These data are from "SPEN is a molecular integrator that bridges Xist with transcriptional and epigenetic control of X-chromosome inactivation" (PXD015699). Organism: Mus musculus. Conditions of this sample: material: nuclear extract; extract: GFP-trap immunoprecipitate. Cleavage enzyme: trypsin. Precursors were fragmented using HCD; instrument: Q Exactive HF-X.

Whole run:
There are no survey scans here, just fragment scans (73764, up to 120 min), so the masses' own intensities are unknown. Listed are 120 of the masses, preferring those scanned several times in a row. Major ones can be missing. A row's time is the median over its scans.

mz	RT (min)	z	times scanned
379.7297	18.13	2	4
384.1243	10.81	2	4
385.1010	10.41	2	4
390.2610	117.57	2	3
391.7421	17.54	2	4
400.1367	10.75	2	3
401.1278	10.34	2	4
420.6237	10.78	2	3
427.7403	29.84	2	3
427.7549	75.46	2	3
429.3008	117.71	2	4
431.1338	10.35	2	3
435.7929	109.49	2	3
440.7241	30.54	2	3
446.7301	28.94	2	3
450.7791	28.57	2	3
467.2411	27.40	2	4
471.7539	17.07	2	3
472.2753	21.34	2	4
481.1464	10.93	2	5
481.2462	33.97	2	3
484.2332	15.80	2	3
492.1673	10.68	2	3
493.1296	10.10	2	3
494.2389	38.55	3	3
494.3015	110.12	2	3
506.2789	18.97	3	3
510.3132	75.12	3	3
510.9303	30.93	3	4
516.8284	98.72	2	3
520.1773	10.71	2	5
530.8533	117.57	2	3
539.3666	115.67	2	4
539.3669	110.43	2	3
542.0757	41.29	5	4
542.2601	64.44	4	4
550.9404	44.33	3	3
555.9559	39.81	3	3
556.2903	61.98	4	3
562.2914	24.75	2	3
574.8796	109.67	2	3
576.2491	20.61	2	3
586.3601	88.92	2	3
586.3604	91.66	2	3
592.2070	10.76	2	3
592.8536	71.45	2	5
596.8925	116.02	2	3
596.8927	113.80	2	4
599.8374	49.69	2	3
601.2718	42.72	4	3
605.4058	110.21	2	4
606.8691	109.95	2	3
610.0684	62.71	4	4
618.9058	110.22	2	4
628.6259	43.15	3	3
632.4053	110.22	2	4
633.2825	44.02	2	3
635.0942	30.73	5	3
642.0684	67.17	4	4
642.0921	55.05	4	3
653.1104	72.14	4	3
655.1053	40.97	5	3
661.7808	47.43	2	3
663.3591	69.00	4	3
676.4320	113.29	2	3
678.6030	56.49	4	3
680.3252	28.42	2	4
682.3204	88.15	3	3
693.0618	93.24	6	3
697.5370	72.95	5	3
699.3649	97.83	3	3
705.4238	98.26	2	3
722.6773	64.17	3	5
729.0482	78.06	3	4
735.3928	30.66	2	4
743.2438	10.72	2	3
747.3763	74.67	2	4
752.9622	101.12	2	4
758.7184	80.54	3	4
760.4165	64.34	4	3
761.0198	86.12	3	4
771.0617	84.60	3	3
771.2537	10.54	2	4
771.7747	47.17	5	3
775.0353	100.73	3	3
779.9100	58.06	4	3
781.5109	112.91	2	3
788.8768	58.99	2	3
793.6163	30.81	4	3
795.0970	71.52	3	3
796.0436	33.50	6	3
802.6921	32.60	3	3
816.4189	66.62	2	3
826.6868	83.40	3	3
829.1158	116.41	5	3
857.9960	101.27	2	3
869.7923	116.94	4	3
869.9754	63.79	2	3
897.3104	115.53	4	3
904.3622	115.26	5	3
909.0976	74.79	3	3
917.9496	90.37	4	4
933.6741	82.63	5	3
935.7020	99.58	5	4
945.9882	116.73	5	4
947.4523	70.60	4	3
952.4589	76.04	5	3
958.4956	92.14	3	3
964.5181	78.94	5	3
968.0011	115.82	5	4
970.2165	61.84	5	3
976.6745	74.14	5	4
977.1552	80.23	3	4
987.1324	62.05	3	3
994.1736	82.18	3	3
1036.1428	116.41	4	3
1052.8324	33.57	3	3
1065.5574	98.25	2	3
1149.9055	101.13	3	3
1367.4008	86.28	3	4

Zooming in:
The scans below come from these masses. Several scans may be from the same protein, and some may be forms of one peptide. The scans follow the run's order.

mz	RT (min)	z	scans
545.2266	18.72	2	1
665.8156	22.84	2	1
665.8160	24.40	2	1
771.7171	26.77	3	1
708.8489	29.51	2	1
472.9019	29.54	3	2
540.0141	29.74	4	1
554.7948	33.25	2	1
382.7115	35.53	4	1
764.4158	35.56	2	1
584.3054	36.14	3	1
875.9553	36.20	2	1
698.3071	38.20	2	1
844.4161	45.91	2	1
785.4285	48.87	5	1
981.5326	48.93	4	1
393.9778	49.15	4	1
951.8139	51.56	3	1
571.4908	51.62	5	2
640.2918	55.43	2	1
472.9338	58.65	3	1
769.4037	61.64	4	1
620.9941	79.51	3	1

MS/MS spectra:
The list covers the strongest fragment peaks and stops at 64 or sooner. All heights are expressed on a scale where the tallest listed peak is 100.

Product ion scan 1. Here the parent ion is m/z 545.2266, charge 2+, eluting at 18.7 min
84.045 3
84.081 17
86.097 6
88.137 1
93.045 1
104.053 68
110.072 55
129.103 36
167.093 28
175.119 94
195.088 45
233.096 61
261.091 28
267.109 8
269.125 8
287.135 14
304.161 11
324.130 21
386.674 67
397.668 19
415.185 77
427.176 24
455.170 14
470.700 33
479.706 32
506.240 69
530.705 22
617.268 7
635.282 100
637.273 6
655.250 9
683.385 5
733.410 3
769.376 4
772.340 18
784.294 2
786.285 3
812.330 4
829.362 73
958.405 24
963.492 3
Rank 1: MEGHEAMER
Assignment confidence: very high, 99%
Alternative assignments: none found
Fragment matches: 175.119 = y1 +R; 304.161 = y2 +E; 506.240 = y4 +AM; 635.282 = y5 +E; 772.340 = y6 +H; 386.674 = y6 2+; 829.362 = y7 +G; 415.185 = y7 2+; 958.405 = y8 +E; 479.706 = y8 2+; 261.091 = b2 +ME; 455.170 = b4 +GH; 655.250 = b6 +EA; 786.285 = b7 +M; 287.135 = y2-NH3; 617.268 = y5-H2O; 812.330 = y7-NH3; 470.700 = y8-H2O 2+; 233.096 = a2; 427.176 = a4; 167.093 = internal GH-CO; 195.088 = internal GH; 267.109 = internal HE; 324.130 = internal EGH; 84.045 = imm. E-H2O; 104.053 = imm. M; 110.072 = imm. H

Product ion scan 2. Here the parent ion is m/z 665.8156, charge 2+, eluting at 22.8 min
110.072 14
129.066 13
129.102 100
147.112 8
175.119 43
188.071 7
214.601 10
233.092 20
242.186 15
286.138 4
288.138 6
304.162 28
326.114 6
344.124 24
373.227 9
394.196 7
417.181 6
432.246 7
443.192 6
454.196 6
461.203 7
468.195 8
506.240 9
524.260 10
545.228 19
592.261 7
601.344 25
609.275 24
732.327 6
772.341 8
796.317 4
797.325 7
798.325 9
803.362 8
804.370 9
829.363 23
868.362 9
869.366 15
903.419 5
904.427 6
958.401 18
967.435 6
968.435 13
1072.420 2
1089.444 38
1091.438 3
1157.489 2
Relative to scan 1, the neutral mass is about 241.18 Da heavier. Shared peaks include scan 1's y1, y2, y4, y6, y7 and y8.
Rank 1: LKMEGHEAMER
Assignment confidence: very high, 99%
Alternative assignments: none found
Fragment matches: 175.119 = y1 +R; 304.162 = y2 +E; 506.240 = y4 +AM; 772.341 = y6 +HE; 829.363 = y7 +G; 958.401 = y8 +E; 1089.444 = y9 +M; 545.228 = y9 2+; 609.275 = y10 2+ +K; 242.186 = b2 +LK; 373.227 = b3 +M; 1072.420 = y9-NH3; 110.072 = imm. H

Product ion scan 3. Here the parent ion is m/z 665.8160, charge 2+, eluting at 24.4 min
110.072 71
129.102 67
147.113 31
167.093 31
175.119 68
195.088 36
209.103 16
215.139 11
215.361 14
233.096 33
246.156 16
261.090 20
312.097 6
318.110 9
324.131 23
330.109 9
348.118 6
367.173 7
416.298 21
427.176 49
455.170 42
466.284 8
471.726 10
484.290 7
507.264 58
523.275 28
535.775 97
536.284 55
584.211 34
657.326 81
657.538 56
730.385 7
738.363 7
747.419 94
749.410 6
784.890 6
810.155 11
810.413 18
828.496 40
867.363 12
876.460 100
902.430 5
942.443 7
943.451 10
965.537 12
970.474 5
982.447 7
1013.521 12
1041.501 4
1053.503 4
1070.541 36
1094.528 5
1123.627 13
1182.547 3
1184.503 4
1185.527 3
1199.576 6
Against scan 1, the neutral mass is about 241.18 Da heavier. Shared peaks include scan 1's b2 and b4. Shifted by that mass, divided by the ion's charge: that scan's y1 to 416.298 (y3 here), y4 to 747.419 (y6 here), y5 to 876.460 (y7 here), y6 to 1013.521 (y8 here), y6 2+ to 507.264 (y8 2+ here).
Rank 1: MEGHEAMERLK
Assignment confidence: very high, 99%
Alternative assignments: none found
Fragment matches: 147.113 = y1 +K; 416.298 = y3 +RL; 747.419 = y6 +AME; 876.460 = y7 +E; 1013.521 = y8 +H; 507.264 = y8 2+; 1070.541 = y9 +G; 535.775 = y9 2+; 1199.576 = y10 +E; 261.090 = b2 +ME; 318.110 = b3 +G; 455.170 = b4 +H; 584.211 = b5 +E; 129.102 = y1-H2O; 730.385 = y6-NH3; 1053.503 = y9-NH3; 1182.547 = y10-NH3; 233.096 = a2; 427.176 = a4; 167.093 = internal GH-CO; 195.088 = internal GH; 324.131 = internal EGH; 110.072 = imm. H

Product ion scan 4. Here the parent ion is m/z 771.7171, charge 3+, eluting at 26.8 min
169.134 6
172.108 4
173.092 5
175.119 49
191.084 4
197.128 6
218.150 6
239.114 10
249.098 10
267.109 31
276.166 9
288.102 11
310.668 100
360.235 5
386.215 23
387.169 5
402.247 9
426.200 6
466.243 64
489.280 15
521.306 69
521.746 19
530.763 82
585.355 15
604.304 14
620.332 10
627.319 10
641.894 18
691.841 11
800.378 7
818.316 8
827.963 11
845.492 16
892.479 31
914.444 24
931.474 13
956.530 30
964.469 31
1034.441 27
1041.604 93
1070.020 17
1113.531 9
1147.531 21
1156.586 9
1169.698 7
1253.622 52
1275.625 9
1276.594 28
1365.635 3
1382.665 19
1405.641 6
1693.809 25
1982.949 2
Rank 1: TAGRPGKENINDEPVDMSARR
Assignment confidence: high, 90%
Alternative assignments: none found
Fragment matches: 175.119 = y1 +R; 620.332 = y5; 310.668 = y5 2+; 931.474 = y8 +PVD; 466.243 = y8 2+; 530.763 = y9 2+ +E; 964.469 = y17 2+; 173.092 = b2 +TA; 386.215 = b4 +GR; 1253.622 = b12; 627.319 = b12 2+; 1382.665 = b13 +E; 691.841 = b13 2+; 1693.809 = b16 +PVD; 1070.020 = b20 2+; 914.444 = y8-NH3; 1365.635 = b13-NH3; 169.134 = internal PV-CO; 197.128 = internal PV
Probably co-isolated: HEYQANGPEDLNR [z=2] - 267.109 = b2; 402.247 = y3; 1113.531 = y10; 1276.594 = y11; 1405.641 = y12

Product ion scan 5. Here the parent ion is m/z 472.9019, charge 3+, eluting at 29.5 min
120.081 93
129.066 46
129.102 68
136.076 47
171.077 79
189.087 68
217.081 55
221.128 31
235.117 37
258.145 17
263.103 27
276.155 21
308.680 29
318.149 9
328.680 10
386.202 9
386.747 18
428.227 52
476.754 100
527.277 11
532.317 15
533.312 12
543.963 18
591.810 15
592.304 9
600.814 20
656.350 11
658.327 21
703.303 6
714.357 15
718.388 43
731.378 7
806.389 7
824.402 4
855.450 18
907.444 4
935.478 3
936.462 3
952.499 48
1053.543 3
Rank 1: TDFTPHWKQEK
Assignment confidence: very high, 99%
Alternative assignments: none found
Fragment matches: 276.155 = y2 +EK; 532.317 = y4 +KQ; 718.388 = y5 +W; 855.450 = y6 +H; 428.227 = y6 2+; 952.499 = y7 +P; 476.754 = y7 2+; 1053.543 = y8 +T; 527.277 = y8 2+; 600.814 = y9 2+ +F; 658.327 = y10 2+ +D; 217.081 = b2 +TD; 129.102 = y1-H2O; 258.145 = y2-H2O; 386.202 = y3-H2O; 935.478 = y7-NH3; 591.810 = y9-H2O 2+; 592.304 = y9-NH3 2+; 189.087 = a2; 235.117 = internal PH; 263.103 = internal DF; 806.389 = internal PHWKQE; 120.081 = imm. F

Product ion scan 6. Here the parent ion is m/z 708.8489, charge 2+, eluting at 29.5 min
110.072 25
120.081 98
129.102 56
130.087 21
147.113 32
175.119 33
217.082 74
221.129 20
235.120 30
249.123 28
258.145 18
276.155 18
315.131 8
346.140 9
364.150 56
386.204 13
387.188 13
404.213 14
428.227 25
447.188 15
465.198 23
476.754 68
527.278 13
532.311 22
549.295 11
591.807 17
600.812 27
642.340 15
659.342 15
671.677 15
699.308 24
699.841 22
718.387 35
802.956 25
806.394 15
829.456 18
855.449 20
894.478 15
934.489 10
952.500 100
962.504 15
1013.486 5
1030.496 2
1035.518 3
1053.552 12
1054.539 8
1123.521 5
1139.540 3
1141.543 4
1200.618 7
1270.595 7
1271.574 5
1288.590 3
The same neutral mass as scan 5, in a different charge state and at about the same time. Shared peaks include that scan's y5, y6, y6 2+, y7, y7 2+, y8, y8 2+ and y9 2+.
Rank 1: TDFTPHWKQEK
Assignment confidence: very high, 99%
Alternative assignments: none found
Fragment matches: 147.113 = y1 +K; 276.155 = y2 +E; 404.213 = y3 +Q; 532.311 = y4 +K; 718.387 = y5 +W; 855.449 = y6 +H; 428.227 = y6 2+; 952.500 = y7 +P; 476.754 = y7 2+; 1053.552 = y8 +T; 527.278 = y8 2+; 1200.618 = y9 +F; 600.812 = y9 2+; 217.082 = b2 +TD; 364.150 = b3 +F; 465.198 = b4 +T; 699.308 = b6 +PH; 1013.486 = b8 +WK; 1141.543 = b9 +Q; 1270.595 = b10 +E; 129.102 = y1-H2O; 130.087 = y1-NH3; 258.145 = y2-H2O; 386.204 = y3-H2O; 387.188 = y3-NH3; 934.489 = y7-H2O; 591.807 = y9-H2O 2+; 346.140 = b3-H2O; 447.188 = b4-H2O; 699.841 = p-H2O 2+; 221.129 = internal FT-CO; 235.120 = internal PH; 249.123 = internal FT; 549.295 = internal PHWK; 806.394 = internal PHWKQE; 110.072 = imm. H; 120.081 = imm. F

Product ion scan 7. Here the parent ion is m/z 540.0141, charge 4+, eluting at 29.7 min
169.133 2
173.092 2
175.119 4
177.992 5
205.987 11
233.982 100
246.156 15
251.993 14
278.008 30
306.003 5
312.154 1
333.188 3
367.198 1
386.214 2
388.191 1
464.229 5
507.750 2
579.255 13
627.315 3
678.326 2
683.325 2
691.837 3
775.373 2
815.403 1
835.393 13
Relative to scan 4, the neutral mass is about 156.10 Da lighter. The peaks in common include that scan's b2, b4, b12 2+, b13 2+ and y1. Moved by the same mass, divided by the ion's charge: scan 4's y5 to 464.229 (y4 here), y8 to 775.373 (y7 here), y8 2+ to 388.191 (y7 2+ here).
Rank 1: TAGRPGKENINDEPVDMSAR
Assignment confidence: very high, 99%
Alternative assignments: none found
Fragment matches: 175.119 = y1 +R; 246.156 = y2 +A; 333.188 = y3 +S; 464.229 = y4 +M; 579.255 = y5 +D; 678.326 = y6 +V; 775.373 = y7 +P; 388.191 = y7 2+; 173.092 = b2 +TA; 386.214 = b4 +GR; 627.315 = b12 2+; 691.837 = b13 2+ +E; 683.325 = b13-NH3 2+; 312.154 = internal PVD

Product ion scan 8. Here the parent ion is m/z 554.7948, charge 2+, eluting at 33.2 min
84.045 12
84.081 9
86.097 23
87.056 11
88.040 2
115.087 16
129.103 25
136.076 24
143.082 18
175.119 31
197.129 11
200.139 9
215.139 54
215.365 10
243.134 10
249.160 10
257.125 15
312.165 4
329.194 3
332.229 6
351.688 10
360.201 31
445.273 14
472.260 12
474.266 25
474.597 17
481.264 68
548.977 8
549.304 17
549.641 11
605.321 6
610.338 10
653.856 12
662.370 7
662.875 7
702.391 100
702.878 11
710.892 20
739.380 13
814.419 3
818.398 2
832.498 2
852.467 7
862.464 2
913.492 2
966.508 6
Rank 1: AANLEMFKGK
Assignment confidence: very high, 99%
Alternative assignments: none found
Fragment matches: 332.229 = y3 +KGK; 610.338 = y5 +MF; 739.380 = y6 +E; 852.467 = y7 +L; 966.508 = y8 +N; 143.082 = b2 +AA; 257.125 = b3 +N; 129.103 = y1-H2O; 115.087 = a2; 84.045 = imm. E-H2O; 84.081 = imm. K-NH3; 86.097 = imm. L/I; 87.056 = imm. N

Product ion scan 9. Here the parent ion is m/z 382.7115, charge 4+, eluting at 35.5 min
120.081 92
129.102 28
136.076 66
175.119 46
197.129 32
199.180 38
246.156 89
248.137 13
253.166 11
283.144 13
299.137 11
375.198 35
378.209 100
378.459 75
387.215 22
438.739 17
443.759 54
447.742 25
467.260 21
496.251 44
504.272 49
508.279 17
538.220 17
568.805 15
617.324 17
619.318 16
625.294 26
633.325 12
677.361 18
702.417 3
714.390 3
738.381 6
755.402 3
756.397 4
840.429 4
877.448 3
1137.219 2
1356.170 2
Rank 1: QLRDELRLEEAR
Assignment confidence: very high, 99%
Alternative assignments: none found
Fragment matches: 175.119 = y1 +R; 246.156 = y2 +A; 375.198 = y3 +E; 617.324 = y5 +LE; 387.215 = y6 2+ +R; 443.759 = y7 2+ +L; 508.279 = y8 2+ +E; 467.260 = y11 3+ +LRD; 755.402 = b6; 378.209 = b6 2+; 677.361 = b11 2+; 756.397 = y6-NH3; 496.251 = b4-NH3; 248.137 = b4-H2O 2+; 625.294 = b5-NH3; 738.381 = b6-NH3; 447.742 = b7-NH3 2+; 568.805 = b9-NH3 2+; 633.325 = b10-NH3 2+; 378.459 = p-NH3 4+

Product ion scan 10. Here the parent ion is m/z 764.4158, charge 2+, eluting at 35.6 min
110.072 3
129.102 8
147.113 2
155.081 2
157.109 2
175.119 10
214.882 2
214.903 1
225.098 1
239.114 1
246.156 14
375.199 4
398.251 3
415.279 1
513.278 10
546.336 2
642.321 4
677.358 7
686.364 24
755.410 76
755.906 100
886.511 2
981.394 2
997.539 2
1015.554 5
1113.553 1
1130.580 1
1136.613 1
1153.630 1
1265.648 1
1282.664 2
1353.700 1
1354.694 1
Same neutral mass as scan 9, at another charge and at about the same time. The peaks in common include that scan's b6, b11 2+, y1, y2 and y3.
Rank 1: QLRDELRLEEAR
Assignment confidence: very high, 99%
Alternative assignments: none found
Fragment matches: 175.119 = y1 +R; 246.156 = y2 +A; 375.199 = y3 +E; 886.511 = y7; 1015.554 = y8 +E; 1130.580 = y9 +D; 398.251 = b3 +QLR; 513.278 = b4 +D; 642.321 = b5 +E; 755.410 = b6 +L; 1153.630 = b9 +RLE; 1282.664 = b10 +E; 1353.700 = b11 +A; 677.358 = b11 2+; 157.109 = y1-H2O; 997.539 = y8-H2O; 1113.553 = y9-NH3; 1136.613 = b9-NH3; 1265.648 = b10-NH3; 755.906 = p-NH3 2+; 1354.694 = b11 isotope

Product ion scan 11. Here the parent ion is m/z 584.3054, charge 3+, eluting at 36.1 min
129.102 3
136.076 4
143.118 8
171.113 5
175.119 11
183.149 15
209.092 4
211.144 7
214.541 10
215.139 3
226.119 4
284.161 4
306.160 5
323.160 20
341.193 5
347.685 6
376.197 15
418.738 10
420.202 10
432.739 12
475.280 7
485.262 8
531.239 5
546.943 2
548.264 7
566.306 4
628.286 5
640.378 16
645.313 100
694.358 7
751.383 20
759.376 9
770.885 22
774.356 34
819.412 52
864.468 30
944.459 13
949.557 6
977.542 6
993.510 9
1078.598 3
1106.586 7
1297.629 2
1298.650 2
Rank 1: LPSRPGAQGIEPQNMR
Assignment confidence: very high, 99%
Alternative assignments: none found
Fragment matches: 175.119 = y1 +R; 306.160 = y2 +M; 420.202 = y3 +N; 548.264 = y4 +Q; 645.313 = y5 +P; 323.160 = y5 2+; 774.356 = y6 +E; 944.459 = y8 +GI; 1297.629 = y12; 770.885 = y14 2+ +SR; 819.412 = y15 2+ +P; 211.144 = b2 +LP; 864.468 = b9; 432.739 = b9 2+; 1106.586 = b11 +IE; 531.239 = y4-NH3; 628.286 = y5-NH3; 183.149 = a2; 1078.598 = a11; 143.118 = internal GI-CO; 171.113 = internal GI; 226.119 = internal PQ; 341.193 = internal PSR; 566.306 = internal PSRPGA

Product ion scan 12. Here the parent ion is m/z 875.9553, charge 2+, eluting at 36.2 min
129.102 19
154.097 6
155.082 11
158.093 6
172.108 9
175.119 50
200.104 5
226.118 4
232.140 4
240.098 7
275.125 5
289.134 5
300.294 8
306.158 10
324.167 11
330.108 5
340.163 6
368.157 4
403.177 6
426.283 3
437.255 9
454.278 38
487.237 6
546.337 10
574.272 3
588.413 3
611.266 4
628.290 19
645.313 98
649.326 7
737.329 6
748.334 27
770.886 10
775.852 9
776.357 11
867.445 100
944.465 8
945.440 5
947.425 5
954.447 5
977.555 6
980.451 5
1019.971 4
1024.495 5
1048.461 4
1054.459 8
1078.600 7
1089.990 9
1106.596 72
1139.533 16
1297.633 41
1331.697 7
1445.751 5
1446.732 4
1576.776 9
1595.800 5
Same neutral mass as scan 11, in a different charge state and at about the same time. Shared peaks include that scan's b11, y1, y2, y5, y8, y12 and y14 2+.
Rank 1: LPSRPGAQGIEPQNMR
Assignment confidence: very high, 99%
Alternative assignments: none found
Fragment matches: 175.119 = y1 +R; 306.158 = y2 +M; 645.313 = y5 +PQN; 944.465 = y8 +GIE; 1297.633 = y12; 649.326 = y12 2+; 770.886 = y14 2+ +SR; 454.278 = b4; 977.555 = b10; 1106.596 = b11 +E; 1331.697 = b13 +PQ; 1445.751 = b14 +N; 1576.776 = b15 +M; 158.093 = y1-NH3; 289.134 = y2-NH3; 403.177 = y3-NH3; 628.290 = y5-NH3; 437.255 = b4-NH3; 426.283 = a4; 1078.600 = a11; 867.445 = p-NH3 2+; 155.082 = internal PG; 172.108 = internal AQ-CO; 200.104 = internal AQ; 226.118 = internal PQ; 340.163 = internal PQN

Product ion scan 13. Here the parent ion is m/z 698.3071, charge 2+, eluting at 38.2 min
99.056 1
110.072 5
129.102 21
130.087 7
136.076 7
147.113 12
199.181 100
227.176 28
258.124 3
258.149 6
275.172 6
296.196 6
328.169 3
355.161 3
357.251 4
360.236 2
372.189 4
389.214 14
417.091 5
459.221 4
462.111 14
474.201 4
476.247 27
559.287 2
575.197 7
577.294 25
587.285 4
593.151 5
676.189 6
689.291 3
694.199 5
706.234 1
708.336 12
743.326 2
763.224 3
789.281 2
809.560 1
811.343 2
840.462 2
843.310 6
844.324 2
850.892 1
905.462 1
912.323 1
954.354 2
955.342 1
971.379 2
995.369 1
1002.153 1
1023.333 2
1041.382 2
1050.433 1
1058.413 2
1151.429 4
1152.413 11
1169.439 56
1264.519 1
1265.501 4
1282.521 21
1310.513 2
Rank 1: ILCEQCM[Oxidation]T[Dehydrated]SNQK
Assignment confidence: moderate, 65%
Alternative assignments: ILCE[Dehydrated]QCM[Oxidation]TSNQK [very low, 15%]
Fragment matches (best match): 147.113 = y1 +K; 275.172 = y2 +Q; 389.214 = y3 +N; 476.247 = y4 +S; 559.287 = y5 +T[Dehydrated]; 1169.439 = y10; 1282.521 = y11 +L; 227.176 = b2 +IL; 587.285 = b5 +CEQ; 129.102 = y1-H2O; 130.087 = y1-NH3; 372.189 = y3-NH3; 1151.429 = y10-H2O; 1152.413 = y10-NH3; 1264.519 = y11-H2O; 1265.501 = y11-NH3; 199.181 = a2; 474.201 = internal LCEQ

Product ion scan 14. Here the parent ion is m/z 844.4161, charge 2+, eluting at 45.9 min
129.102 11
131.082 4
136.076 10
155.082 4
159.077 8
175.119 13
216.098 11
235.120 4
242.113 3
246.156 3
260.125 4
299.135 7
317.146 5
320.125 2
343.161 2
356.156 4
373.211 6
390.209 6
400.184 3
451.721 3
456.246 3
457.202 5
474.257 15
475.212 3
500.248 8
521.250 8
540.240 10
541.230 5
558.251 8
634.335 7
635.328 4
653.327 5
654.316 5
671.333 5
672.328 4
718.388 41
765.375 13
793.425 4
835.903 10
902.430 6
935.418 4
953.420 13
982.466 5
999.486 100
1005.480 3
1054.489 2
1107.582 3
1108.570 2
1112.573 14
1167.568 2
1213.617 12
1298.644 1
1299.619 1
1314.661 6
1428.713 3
Rank 1: SATNTTLPHMLMSQR
Assignment confidence: very high, 99%
Alternative assignments: none found
Fragment matches: 175.119 = y1 +R; 390.209 = y3 +SQ; 521.250 = y4 +M; 634.335 = y5 +L; 765.375 = y6 +M; 902.430 = y7 +H; 451.721 = y7 2+; 999.486 = y8 +P; 500.248 = y8 2+; 1112.573 = y9 +L; 1213.617 = y10 +T; 1314.661 = y11 +T; 1428.713 = y12 +N; 159.077 = b2 +SA; 260.125 = b3 +T; 475.212 = b5 +NT; 1054.489 = b10; 1167.568 = b11 +L; 982.466 = y8-NH3; 242.113 = b3-H2O; 356.156 = b4-H2O; 457.202 = b5-H2O; 558.251 = b6-H2O; 671.333 = b7-H2O; 672.328 = b7-NH3; 131.082 = a2; 835.903 = p-NH3 2+; 216.098 = internal TN; 235.120 = internal PH; 299.135 = internal TNT-H2O; 317.146 = internal TNT

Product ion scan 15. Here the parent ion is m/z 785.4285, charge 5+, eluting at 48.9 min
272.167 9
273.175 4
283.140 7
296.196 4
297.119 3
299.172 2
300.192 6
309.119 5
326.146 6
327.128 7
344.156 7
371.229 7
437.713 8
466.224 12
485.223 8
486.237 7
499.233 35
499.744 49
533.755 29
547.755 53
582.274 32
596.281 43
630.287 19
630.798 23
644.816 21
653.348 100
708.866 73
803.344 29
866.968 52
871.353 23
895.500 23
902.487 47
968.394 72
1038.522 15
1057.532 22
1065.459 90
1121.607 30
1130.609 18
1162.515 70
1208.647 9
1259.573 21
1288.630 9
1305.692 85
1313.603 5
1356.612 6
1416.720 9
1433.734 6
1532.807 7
Rank 1: QSQLQKENVVQKTPVVQNAASIVQPSPAHVGQQGLSK
Assignment confidence: low, 60%
Alternative assignments: none found
Fragment matches: 1121.607 = y11; 1208.647 = y12 +S; 1305.692 = y13 +P; 653.348 = y13 2+; 1433.734 = y14 +Q; 1532.807 = y15 +V; 866.968 = y17 2+ +SI; 902.487 = y18 2+ +A; 344.156 = b3 +QSQ; 1416.720 = y14-NH3; 708.866 = y14-NH3 2+; 326.146 = b3-H2O; 327.128 = b3-NH3; 1038.522 = b9-NH3; 895.500 = b16-NH3 2+; 1130.609 = b21-H2O 2+; 296.196 = internal PVV; 299.172 = internal QGL; 300.192 = internal SIV; 371.229 = internal ASIV

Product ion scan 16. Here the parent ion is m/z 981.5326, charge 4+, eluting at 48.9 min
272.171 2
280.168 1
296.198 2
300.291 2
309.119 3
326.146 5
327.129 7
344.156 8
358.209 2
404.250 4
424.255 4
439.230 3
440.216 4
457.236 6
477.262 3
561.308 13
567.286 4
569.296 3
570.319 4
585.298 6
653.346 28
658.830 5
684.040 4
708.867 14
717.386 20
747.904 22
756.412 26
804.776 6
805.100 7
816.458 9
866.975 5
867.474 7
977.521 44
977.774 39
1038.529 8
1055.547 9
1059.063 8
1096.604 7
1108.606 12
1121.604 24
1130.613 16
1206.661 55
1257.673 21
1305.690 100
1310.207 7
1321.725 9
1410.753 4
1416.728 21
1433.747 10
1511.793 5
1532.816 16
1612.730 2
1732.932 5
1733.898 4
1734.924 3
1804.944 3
Rank 1: QSQLQKENVVQKTPVVQNAASIVQPSPAHVGQQGLSK
Assignment confidence: high, 90%
Alternative assignments: none found
Fragment matches: 404.250 = y4; 717.386 = y7 +GQQ; 816.458 = y8 +V; 477.262 = y9 2+ +H; 1121.604 = y11 +PA; 561.308 = y11 2+; 1305.690 = y13 +PS; 653.346 = y13 2+; 1433.747 = y14 +Q; 1532.816 = y15 +V; 1732.932 = y17 +SI; 866.975 = y17 2+; 1059.063 = y21 2+; 1206.661 = y24 2+ +PVV; 804.776 = y24 3+; 344.156 = b3 +QSQ; 457.236 = b4 +L; 585.298 = b5 +Q; 1055.547 = b9; 756.412 = b13 2+; 1416.728 = y14-NH3; 708.867 = y14-NH3 2+; 326.146 = b3-H2O; 327.129 = b3-NH3; 439.230 = b4-H2O; 440.216 = b4-NH3; 567.286 = b5-H2O; 1038.529 = b9-NH3; 569.296 = b10-NH3 2+; 747.904 = b13-NH3 2+; 1130.613 = b21-H2O 2+; 296.198 = internal PVV; 358.209 = internal QKT; 424.255 = internal PVVQ; 867.474 = y17 2+ isotope

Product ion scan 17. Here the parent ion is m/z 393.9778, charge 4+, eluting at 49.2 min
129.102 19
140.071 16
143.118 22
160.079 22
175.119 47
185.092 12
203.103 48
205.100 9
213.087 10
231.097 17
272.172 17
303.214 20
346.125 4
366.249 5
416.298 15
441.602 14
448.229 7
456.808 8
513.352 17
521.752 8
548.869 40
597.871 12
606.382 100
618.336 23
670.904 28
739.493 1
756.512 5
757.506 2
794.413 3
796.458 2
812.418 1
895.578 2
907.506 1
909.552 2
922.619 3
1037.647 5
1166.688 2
Rank 1: MTEDALRLNLLKR
Assignment confidence: very high, 99%
Alternative assignments: none found
Fragment matches: 175.119 = y1 +R; 303.214 = y2 +K; 416.298 = y3 +L; 756.512 = y6 +LNL; 456.808 = y7 2+ +R; 513.352 = y8 2+ +L; 548.869 = y9 2+ +A; 366.249 = y9 3+; 606.382 = y10 2+ +D; 670.904 = y11 2+ +E; 895.578 = y7-NH3; 597.871 = y10-NH3 2+; 205.100 = a2; 203.103 = internal TE-CO; 213.087 = internal TE-H2O; 231.097 = internal TE; 346.125 = internal TED

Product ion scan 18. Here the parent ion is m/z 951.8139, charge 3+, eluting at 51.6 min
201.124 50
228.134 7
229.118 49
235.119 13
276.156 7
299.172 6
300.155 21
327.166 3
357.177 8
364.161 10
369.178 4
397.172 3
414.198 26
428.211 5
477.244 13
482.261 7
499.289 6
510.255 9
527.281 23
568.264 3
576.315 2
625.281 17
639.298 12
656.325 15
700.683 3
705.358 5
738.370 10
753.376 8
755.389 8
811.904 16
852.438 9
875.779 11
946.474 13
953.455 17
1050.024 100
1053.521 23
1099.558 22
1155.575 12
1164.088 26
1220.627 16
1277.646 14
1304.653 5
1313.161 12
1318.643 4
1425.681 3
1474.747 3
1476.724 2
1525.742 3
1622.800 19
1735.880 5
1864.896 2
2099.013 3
Rank 1: DLANLEVPHELPTKQDGSGVKGYEEK
Assignment confidence: very high, 99%
Alternative assignments: none found
Fragment matches: 276.156 = y2 +EK; 568.264 = y4 +YE; 625.281 = y5 +G; 753.376 = y6 +K; 1053.521 = y10; 1525.742 = y14; 1622.800 = y15 +P; 811.904 = y15 2+; 1735.880 = y16 +L; 1050.024 = y19 2+ +PHE; 1099.558 = y20 2+ +V; 1164.088 = y21 2+ +E; 1220.627 = y22 2+ +L; 1277.646 = y23 2+ +N; 1313.161 = y24 2+ +A; 875.779 = y24 3+; 229.118 = b2 +DL; 300.155 = b3 +A; 414.198 = b4 +N; 527.281 = b5 +L; 656.325 = b6 +E; 755.389 = b7 +V; 852.438 = b8 +P; 1155.575 = y21-NH3 2+; 1304.653 = y24-NH3 2+; 397.172 = b4-NH3; 510.255 = b5-NH3; 639.298 = b6-NH3; 738.370 = b7-NH3; 201.124 = a2; 499.289 = a5; 228.134 = internal NL; 235.119 = internal PH; 299.172 = internal LAN; 357.177 = internal NLE; 364.161 = internal PHE; 428.211 = internal ANLE; 477.244 = internal PHEL

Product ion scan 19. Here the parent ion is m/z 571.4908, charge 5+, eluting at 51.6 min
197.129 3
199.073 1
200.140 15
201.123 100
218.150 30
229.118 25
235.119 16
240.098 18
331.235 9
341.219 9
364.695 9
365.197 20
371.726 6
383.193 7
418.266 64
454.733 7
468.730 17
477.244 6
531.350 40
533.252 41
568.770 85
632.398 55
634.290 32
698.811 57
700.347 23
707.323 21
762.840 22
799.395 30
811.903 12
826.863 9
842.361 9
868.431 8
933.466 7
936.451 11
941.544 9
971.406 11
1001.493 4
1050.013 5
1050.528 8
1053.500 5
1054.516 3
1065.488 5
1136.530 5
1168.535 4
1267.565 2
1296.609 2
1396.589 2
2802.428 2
Same neutral mass as scan 18, at another charge and at about the same time. Recurring here: scan 18's b2, y10, y15 2+ and y19 2+.
Rank 1: DLANLEVPHELPTKQDGSGVKGYEEK
Assignment confidence: high, 90%
Alternative assignments: none found
Fragment matches: 1053.500 = y10; 1168.535 = y11 +D; 1296.609 = y12 +Q; 811.903 = y15 2+ +PTK; 868.431 = y16 2+ +L; 1050.013 = y19 2+ +PHE; 700.347 = y19 3+; 229.118 = b2 +DL; 1001.493 = b19 2+; 201.123 = a2; 477.244 = internal PHEL
Probably co-isolated: EDDRVAIHEAMEQQTISIAK [z=4] - 218.150 = y2; 331.235 = y3; 418.266 = y4; 531.350 = y5; 632.398 = y6; 799.395 = b7; 936.451 = b8; 1065.488 = b9; 1136.530 = b10; 1267.565 = b11

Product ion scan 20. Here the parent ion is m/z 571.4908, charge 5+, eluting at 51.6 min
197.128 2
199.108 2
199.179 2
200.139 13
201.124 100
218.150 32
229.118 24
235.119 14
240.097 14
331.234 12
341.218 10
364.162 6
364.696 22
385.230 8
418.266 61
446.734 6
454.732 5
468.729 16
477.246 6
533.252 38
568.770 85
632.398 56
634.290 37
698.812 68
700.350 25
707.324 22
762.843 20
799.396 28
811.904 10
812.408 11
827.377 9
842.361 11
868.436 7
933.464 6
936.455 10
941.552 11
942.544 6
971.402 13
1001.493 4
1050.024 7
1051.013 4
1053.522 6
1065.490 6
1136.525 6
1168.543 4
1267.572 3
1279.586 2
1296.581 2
The same precursor as scan 19 and at about the same time. Shared peaks include that scan's b19 2+, y10, y11, y12, y15 2+, y16 2+, y19 2+ and y19 3+.
Rank 1: DLANLEVPHELPTKQDGSGVKGYEEK
Assignment confidence: high, 90%
Alternative assignments: none found
Fragment matches: 1053.522 = y10; 1168.543 = y11 +D; 1296.581 = y12 +Q; 811.904 = y15 2+ +PTK; 868.436 = y16 2+ +L; 1050.024 = y19 2+ +PHE; 700.350 = y19 3+; 229.118 = b2 +DL; 1001.493 = b19 2+; 1051.013 = b20 2+ +V; 1279.586 = y12-NH3; 201.124 = a2; 364.162 = internal PHE; 477.246 = internal PHEL; 812.408 = y15 2+ isotope
Probably co-isolated: EDDRVAIHEAMEQQTISIAK [z=4] - 218.150 = y2; 331.234 = y3; 418.266 = y4; 632.398 = y6; 799.396 = b7; 936.455 = b8; 1065.490 = b9; 1136.525 = b10; 1267.572 = b11

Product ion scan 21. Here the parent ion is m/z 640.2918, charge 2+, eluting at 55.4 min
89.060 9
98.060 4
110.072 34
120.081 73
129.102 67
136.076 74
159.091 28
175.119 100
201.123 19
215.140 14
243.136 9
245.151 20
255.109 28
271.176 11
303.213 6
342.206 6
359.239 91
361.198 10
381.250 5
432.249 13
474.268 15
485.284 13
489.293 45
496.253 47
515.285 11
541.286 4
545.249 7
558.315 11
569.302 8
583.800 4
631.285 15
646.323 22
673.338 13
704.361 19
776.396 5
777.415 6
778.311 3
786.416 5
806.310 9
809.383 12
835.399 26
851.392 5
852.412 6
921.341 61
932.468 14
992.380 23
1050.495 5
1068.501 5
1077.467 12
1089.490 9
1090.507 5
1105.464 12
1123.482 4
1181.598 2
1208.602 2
Rank 1: [Acetyl]-MDRMTEDALR
Assignment confidence: very high, 99%
Alternative assignments: none found
Fragment matches: 175.119 = y1 +R; 359.239 = y3 +AL; 474.268 = y4 +D; 704.361 = y6 +TE; 835.399 = y7 +M; 496.253 = y8 2+ +R; 806.310 = b6; 921.341 = b7 +D; 992.380 = b8 +A; 1105.464 = b9 +L; 271.176 = y2-NH3; 1089.490 = y9-NH3; 545.249 = y9-NH3 2+; 1077.467 = a9; 631.285 = p-H2O 2+

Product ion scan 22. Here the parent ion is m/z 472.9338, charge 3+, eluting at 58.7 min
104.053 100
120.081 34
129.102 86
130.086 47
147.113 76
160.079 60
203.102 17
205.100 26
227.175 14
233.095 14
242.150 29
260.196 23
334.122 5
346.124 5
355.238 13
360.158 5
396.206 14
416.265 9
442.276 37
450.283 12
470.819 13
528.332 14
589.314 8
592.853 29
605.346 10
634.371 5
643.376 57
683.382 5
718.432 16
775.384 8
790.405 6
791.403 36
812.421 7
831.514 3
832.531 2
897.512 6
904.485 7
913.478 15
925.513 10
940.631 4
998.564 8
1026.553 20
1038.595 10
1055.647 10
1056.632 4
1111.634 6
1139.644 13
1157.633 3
Relative to scan 17, the neutral mass is about 156.10 Da lighter. Moved by the same mass, divided by the ion's charge: scan 17's y2 to 147.113 (y1 here), y3 to 260.196 (y2 here), y9 2+ to 470.819 (y8 2+ here), y10 2+ to 528.332 (y9 2+ here), y11 2+ to 592.853 (y10 2+ here).
Rank 1: MTEDALRLNLLK
Assignment confidence: very high, 99%
Alternative assignments: none found
Fragment matches: 147.113 = y1 +K; 260.196 = y2 +L; 940.631 = y8; 470.819 = y8 2+; 1055.647 = y9 +D; 528.332 = y9 2+; 592.853 = y10 2+ +E; 643.376 = y11 2+ +T; 233.095 = b2 +MT; 129.102 = y1-H2O; 130.086 = y1-NH3; 634.371 = y11-H2O 2+; 205.100 = a2; 227.175 = internal LL; 346.124 = internal TED; 104.053 = imm. M

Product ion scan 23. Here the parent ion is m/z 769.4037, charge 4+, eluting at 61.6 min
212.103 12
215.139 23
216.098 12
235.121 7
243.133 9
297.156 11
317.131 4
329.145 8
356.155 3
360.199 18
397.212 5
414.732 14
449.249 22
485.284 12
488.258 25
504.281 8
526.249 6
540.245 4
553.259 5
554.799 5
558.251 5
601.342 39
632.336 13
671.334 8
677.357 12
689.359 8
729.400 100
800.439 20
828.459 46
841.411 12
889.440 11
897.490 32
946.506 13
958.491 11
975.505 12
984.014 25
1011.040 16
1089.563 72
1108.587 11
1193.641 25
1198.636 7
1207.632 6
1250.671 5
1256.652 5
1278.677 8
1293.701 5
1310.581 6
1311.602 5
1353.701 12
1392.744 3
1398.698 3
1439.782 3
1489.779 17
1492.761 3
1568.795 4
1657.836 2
Rank 1: SATNTTLPHMLMSQR[Methyl]VIAPNPAQLQGQR
Assignment confidence: very low, 30%
Alternative assignments: none found
Fragment matches: 360.199 = y3 +GQR; 488.258 = y4 +Q; 601.342 = y5 +L; 729.400 = y6 +Q; 800.439 = y7 +A; 897.490 = y8 +P; 449.249 = y8 2+; 1108.587 = y10 +PN; 554.799 = y10 2+; 1193.641 = y21 2+; 984.014 = b18 2+; 1089.563 = b20 2+ +PN; 356.155 = b4-H2O; 558.251 = b6-H2O; 671.334 = b7-H2O; 975.505 = b18-NH3 2+; 212.103 = internal PN; 215.139 = internal TL; 216.098 = internal TN; 235.121 = internal PH; 297.156 = internal PAQ; 485.284 = internal SQR[Methyl]V

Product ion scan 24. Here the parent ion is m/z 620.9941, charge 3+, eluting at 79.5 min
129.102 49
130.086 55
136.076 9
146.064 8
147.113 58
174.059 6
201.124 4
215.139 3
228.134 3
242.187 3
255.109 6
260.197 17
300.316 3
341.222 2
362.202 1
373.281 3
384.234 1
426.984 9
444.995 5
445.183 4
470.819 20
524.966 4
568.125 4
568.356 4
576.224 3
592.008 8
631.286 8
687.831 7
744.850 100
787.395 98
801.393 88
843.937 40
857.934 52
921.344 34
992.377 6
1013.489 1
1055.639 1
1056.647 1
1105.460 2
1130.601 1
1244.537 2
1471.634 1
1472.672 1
Against scan 21, the neutral mass is about 581.39 Da heavier. Recurring here: that scan's b7, b8 and b9.
Rank 1: [Acetyl]-MDRMTEDALRLNLLK
Assignment confidence: very high, 99%
Alternative assignments: none found
Fragment matches: 147.113 = y1 +K; 260.197 = y2 +L; 373.281 = y3 +L; 470.819 = y8 2+; 524.966 = y13 3+; 174.059 = b1 +[Acetyl]-M; 445.183 = b3 +DR; 576.224 = b4 +M; 921.344 = b7 +TED; 992.377 = b8 +A; 1105.460 = b9 +L; 631.286 = b10 2+ +R; 687.831 = b11 2+ +L; 744.850 = b12 2+ +N; 801.393 = b13 2+ +L; 857.934 = b14 2+ +L; 129.102 = y1-H2O; 130.086 = y1-NH3; 242.187 = y2-H2O; 1244.537 = b10-NH3; 146.064 = a1; 228.134 = internal LN; 384.234 = internal RLN

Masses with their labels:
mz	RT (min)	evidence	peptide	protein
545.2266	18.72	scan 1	MEGHEAMER	Gatad2b
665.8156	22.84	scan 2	LKMEGHEAMER	Gatad2b
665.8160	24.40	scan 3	MEGHEAMERLK	Gatad2b
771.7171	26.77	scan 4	TAGRPGKENINDEPVDMSARR	Gatad2b
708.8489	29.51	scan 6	TDFTPHWKQEK	Gatad2b
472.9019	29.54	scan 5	TDFTPHWKQEK	Gatad2b
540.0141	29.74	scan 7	TAGRPGKENINDEPVDMSAR	Gatad2b
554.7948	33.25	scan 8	AANLEMFKGK	Gatad2b
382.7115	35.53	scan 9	QLRDELRLEEAR	Gatad2b
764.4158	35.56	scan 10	QLRDELRLEEAR	Gatad2b
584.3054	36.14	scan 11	LPSRPGAQGIEPQNMR	Gatad2b
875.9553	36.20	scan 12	LPSRPGAQGIEPQNMR	Gatad2b
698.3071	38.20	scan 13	ILCEQCM[Oxidation]T[Dehydrated]SNQK (uncertain)	Gatad2b, if the peptide is right
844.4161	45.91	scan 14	SATNTTLPHMLMSQR	Gatad2b
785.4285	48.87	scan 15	QSQLQKENVVQKTPVVQNAASIVQPSPAHVGQQGLSK (uncertain)	Gatad2b, if the peptide is right
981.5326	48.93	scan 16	QSQLQKENVVQKTPVVQNAASIVQPSPAHVGQQGLSK	Gatad2b
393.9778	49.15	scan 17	MTEDALRLNLLKR	Gatad2b
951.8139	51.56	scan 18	DLANLEVPHELPTKQDGSGVKGYEEK	Gatad2b
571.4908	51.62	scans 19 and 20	DLANLEVPHELPTKQDGSGVKGYEEK	Gatad2b
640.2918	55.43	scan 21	[Acetyl]-MDRMTEDALR	Gatad2b
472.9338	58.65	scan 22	MTEDALRLNLLK	Gatad2b
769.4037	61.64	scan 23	SATNTTLPHMLMSQR[Methyl]VIAPNPAQLQGQR (only a guess)	Gatad2b, if the peptide is right
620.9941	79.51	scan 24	[Acetyl]-MDRMTEDALRLNLLK	Gatad2b

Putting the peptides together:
- Scans 1, 2, 3, 4, 5, 6, 7, 8, 9, 10, 11, 12, 14, 16, 17, 18, 19, 20, 21, 22 and 24: 16 peptides of Transcriptional repressor p66-beta (Gatad2b, Q8VHR5). These scans cover residues 1-16, 32-44, 53-78, 92-112, 149-158, 169-180, 189-241, 251-265 and 426-436 of its 594 residues. Scans 13, 15 and 23 may belong here too.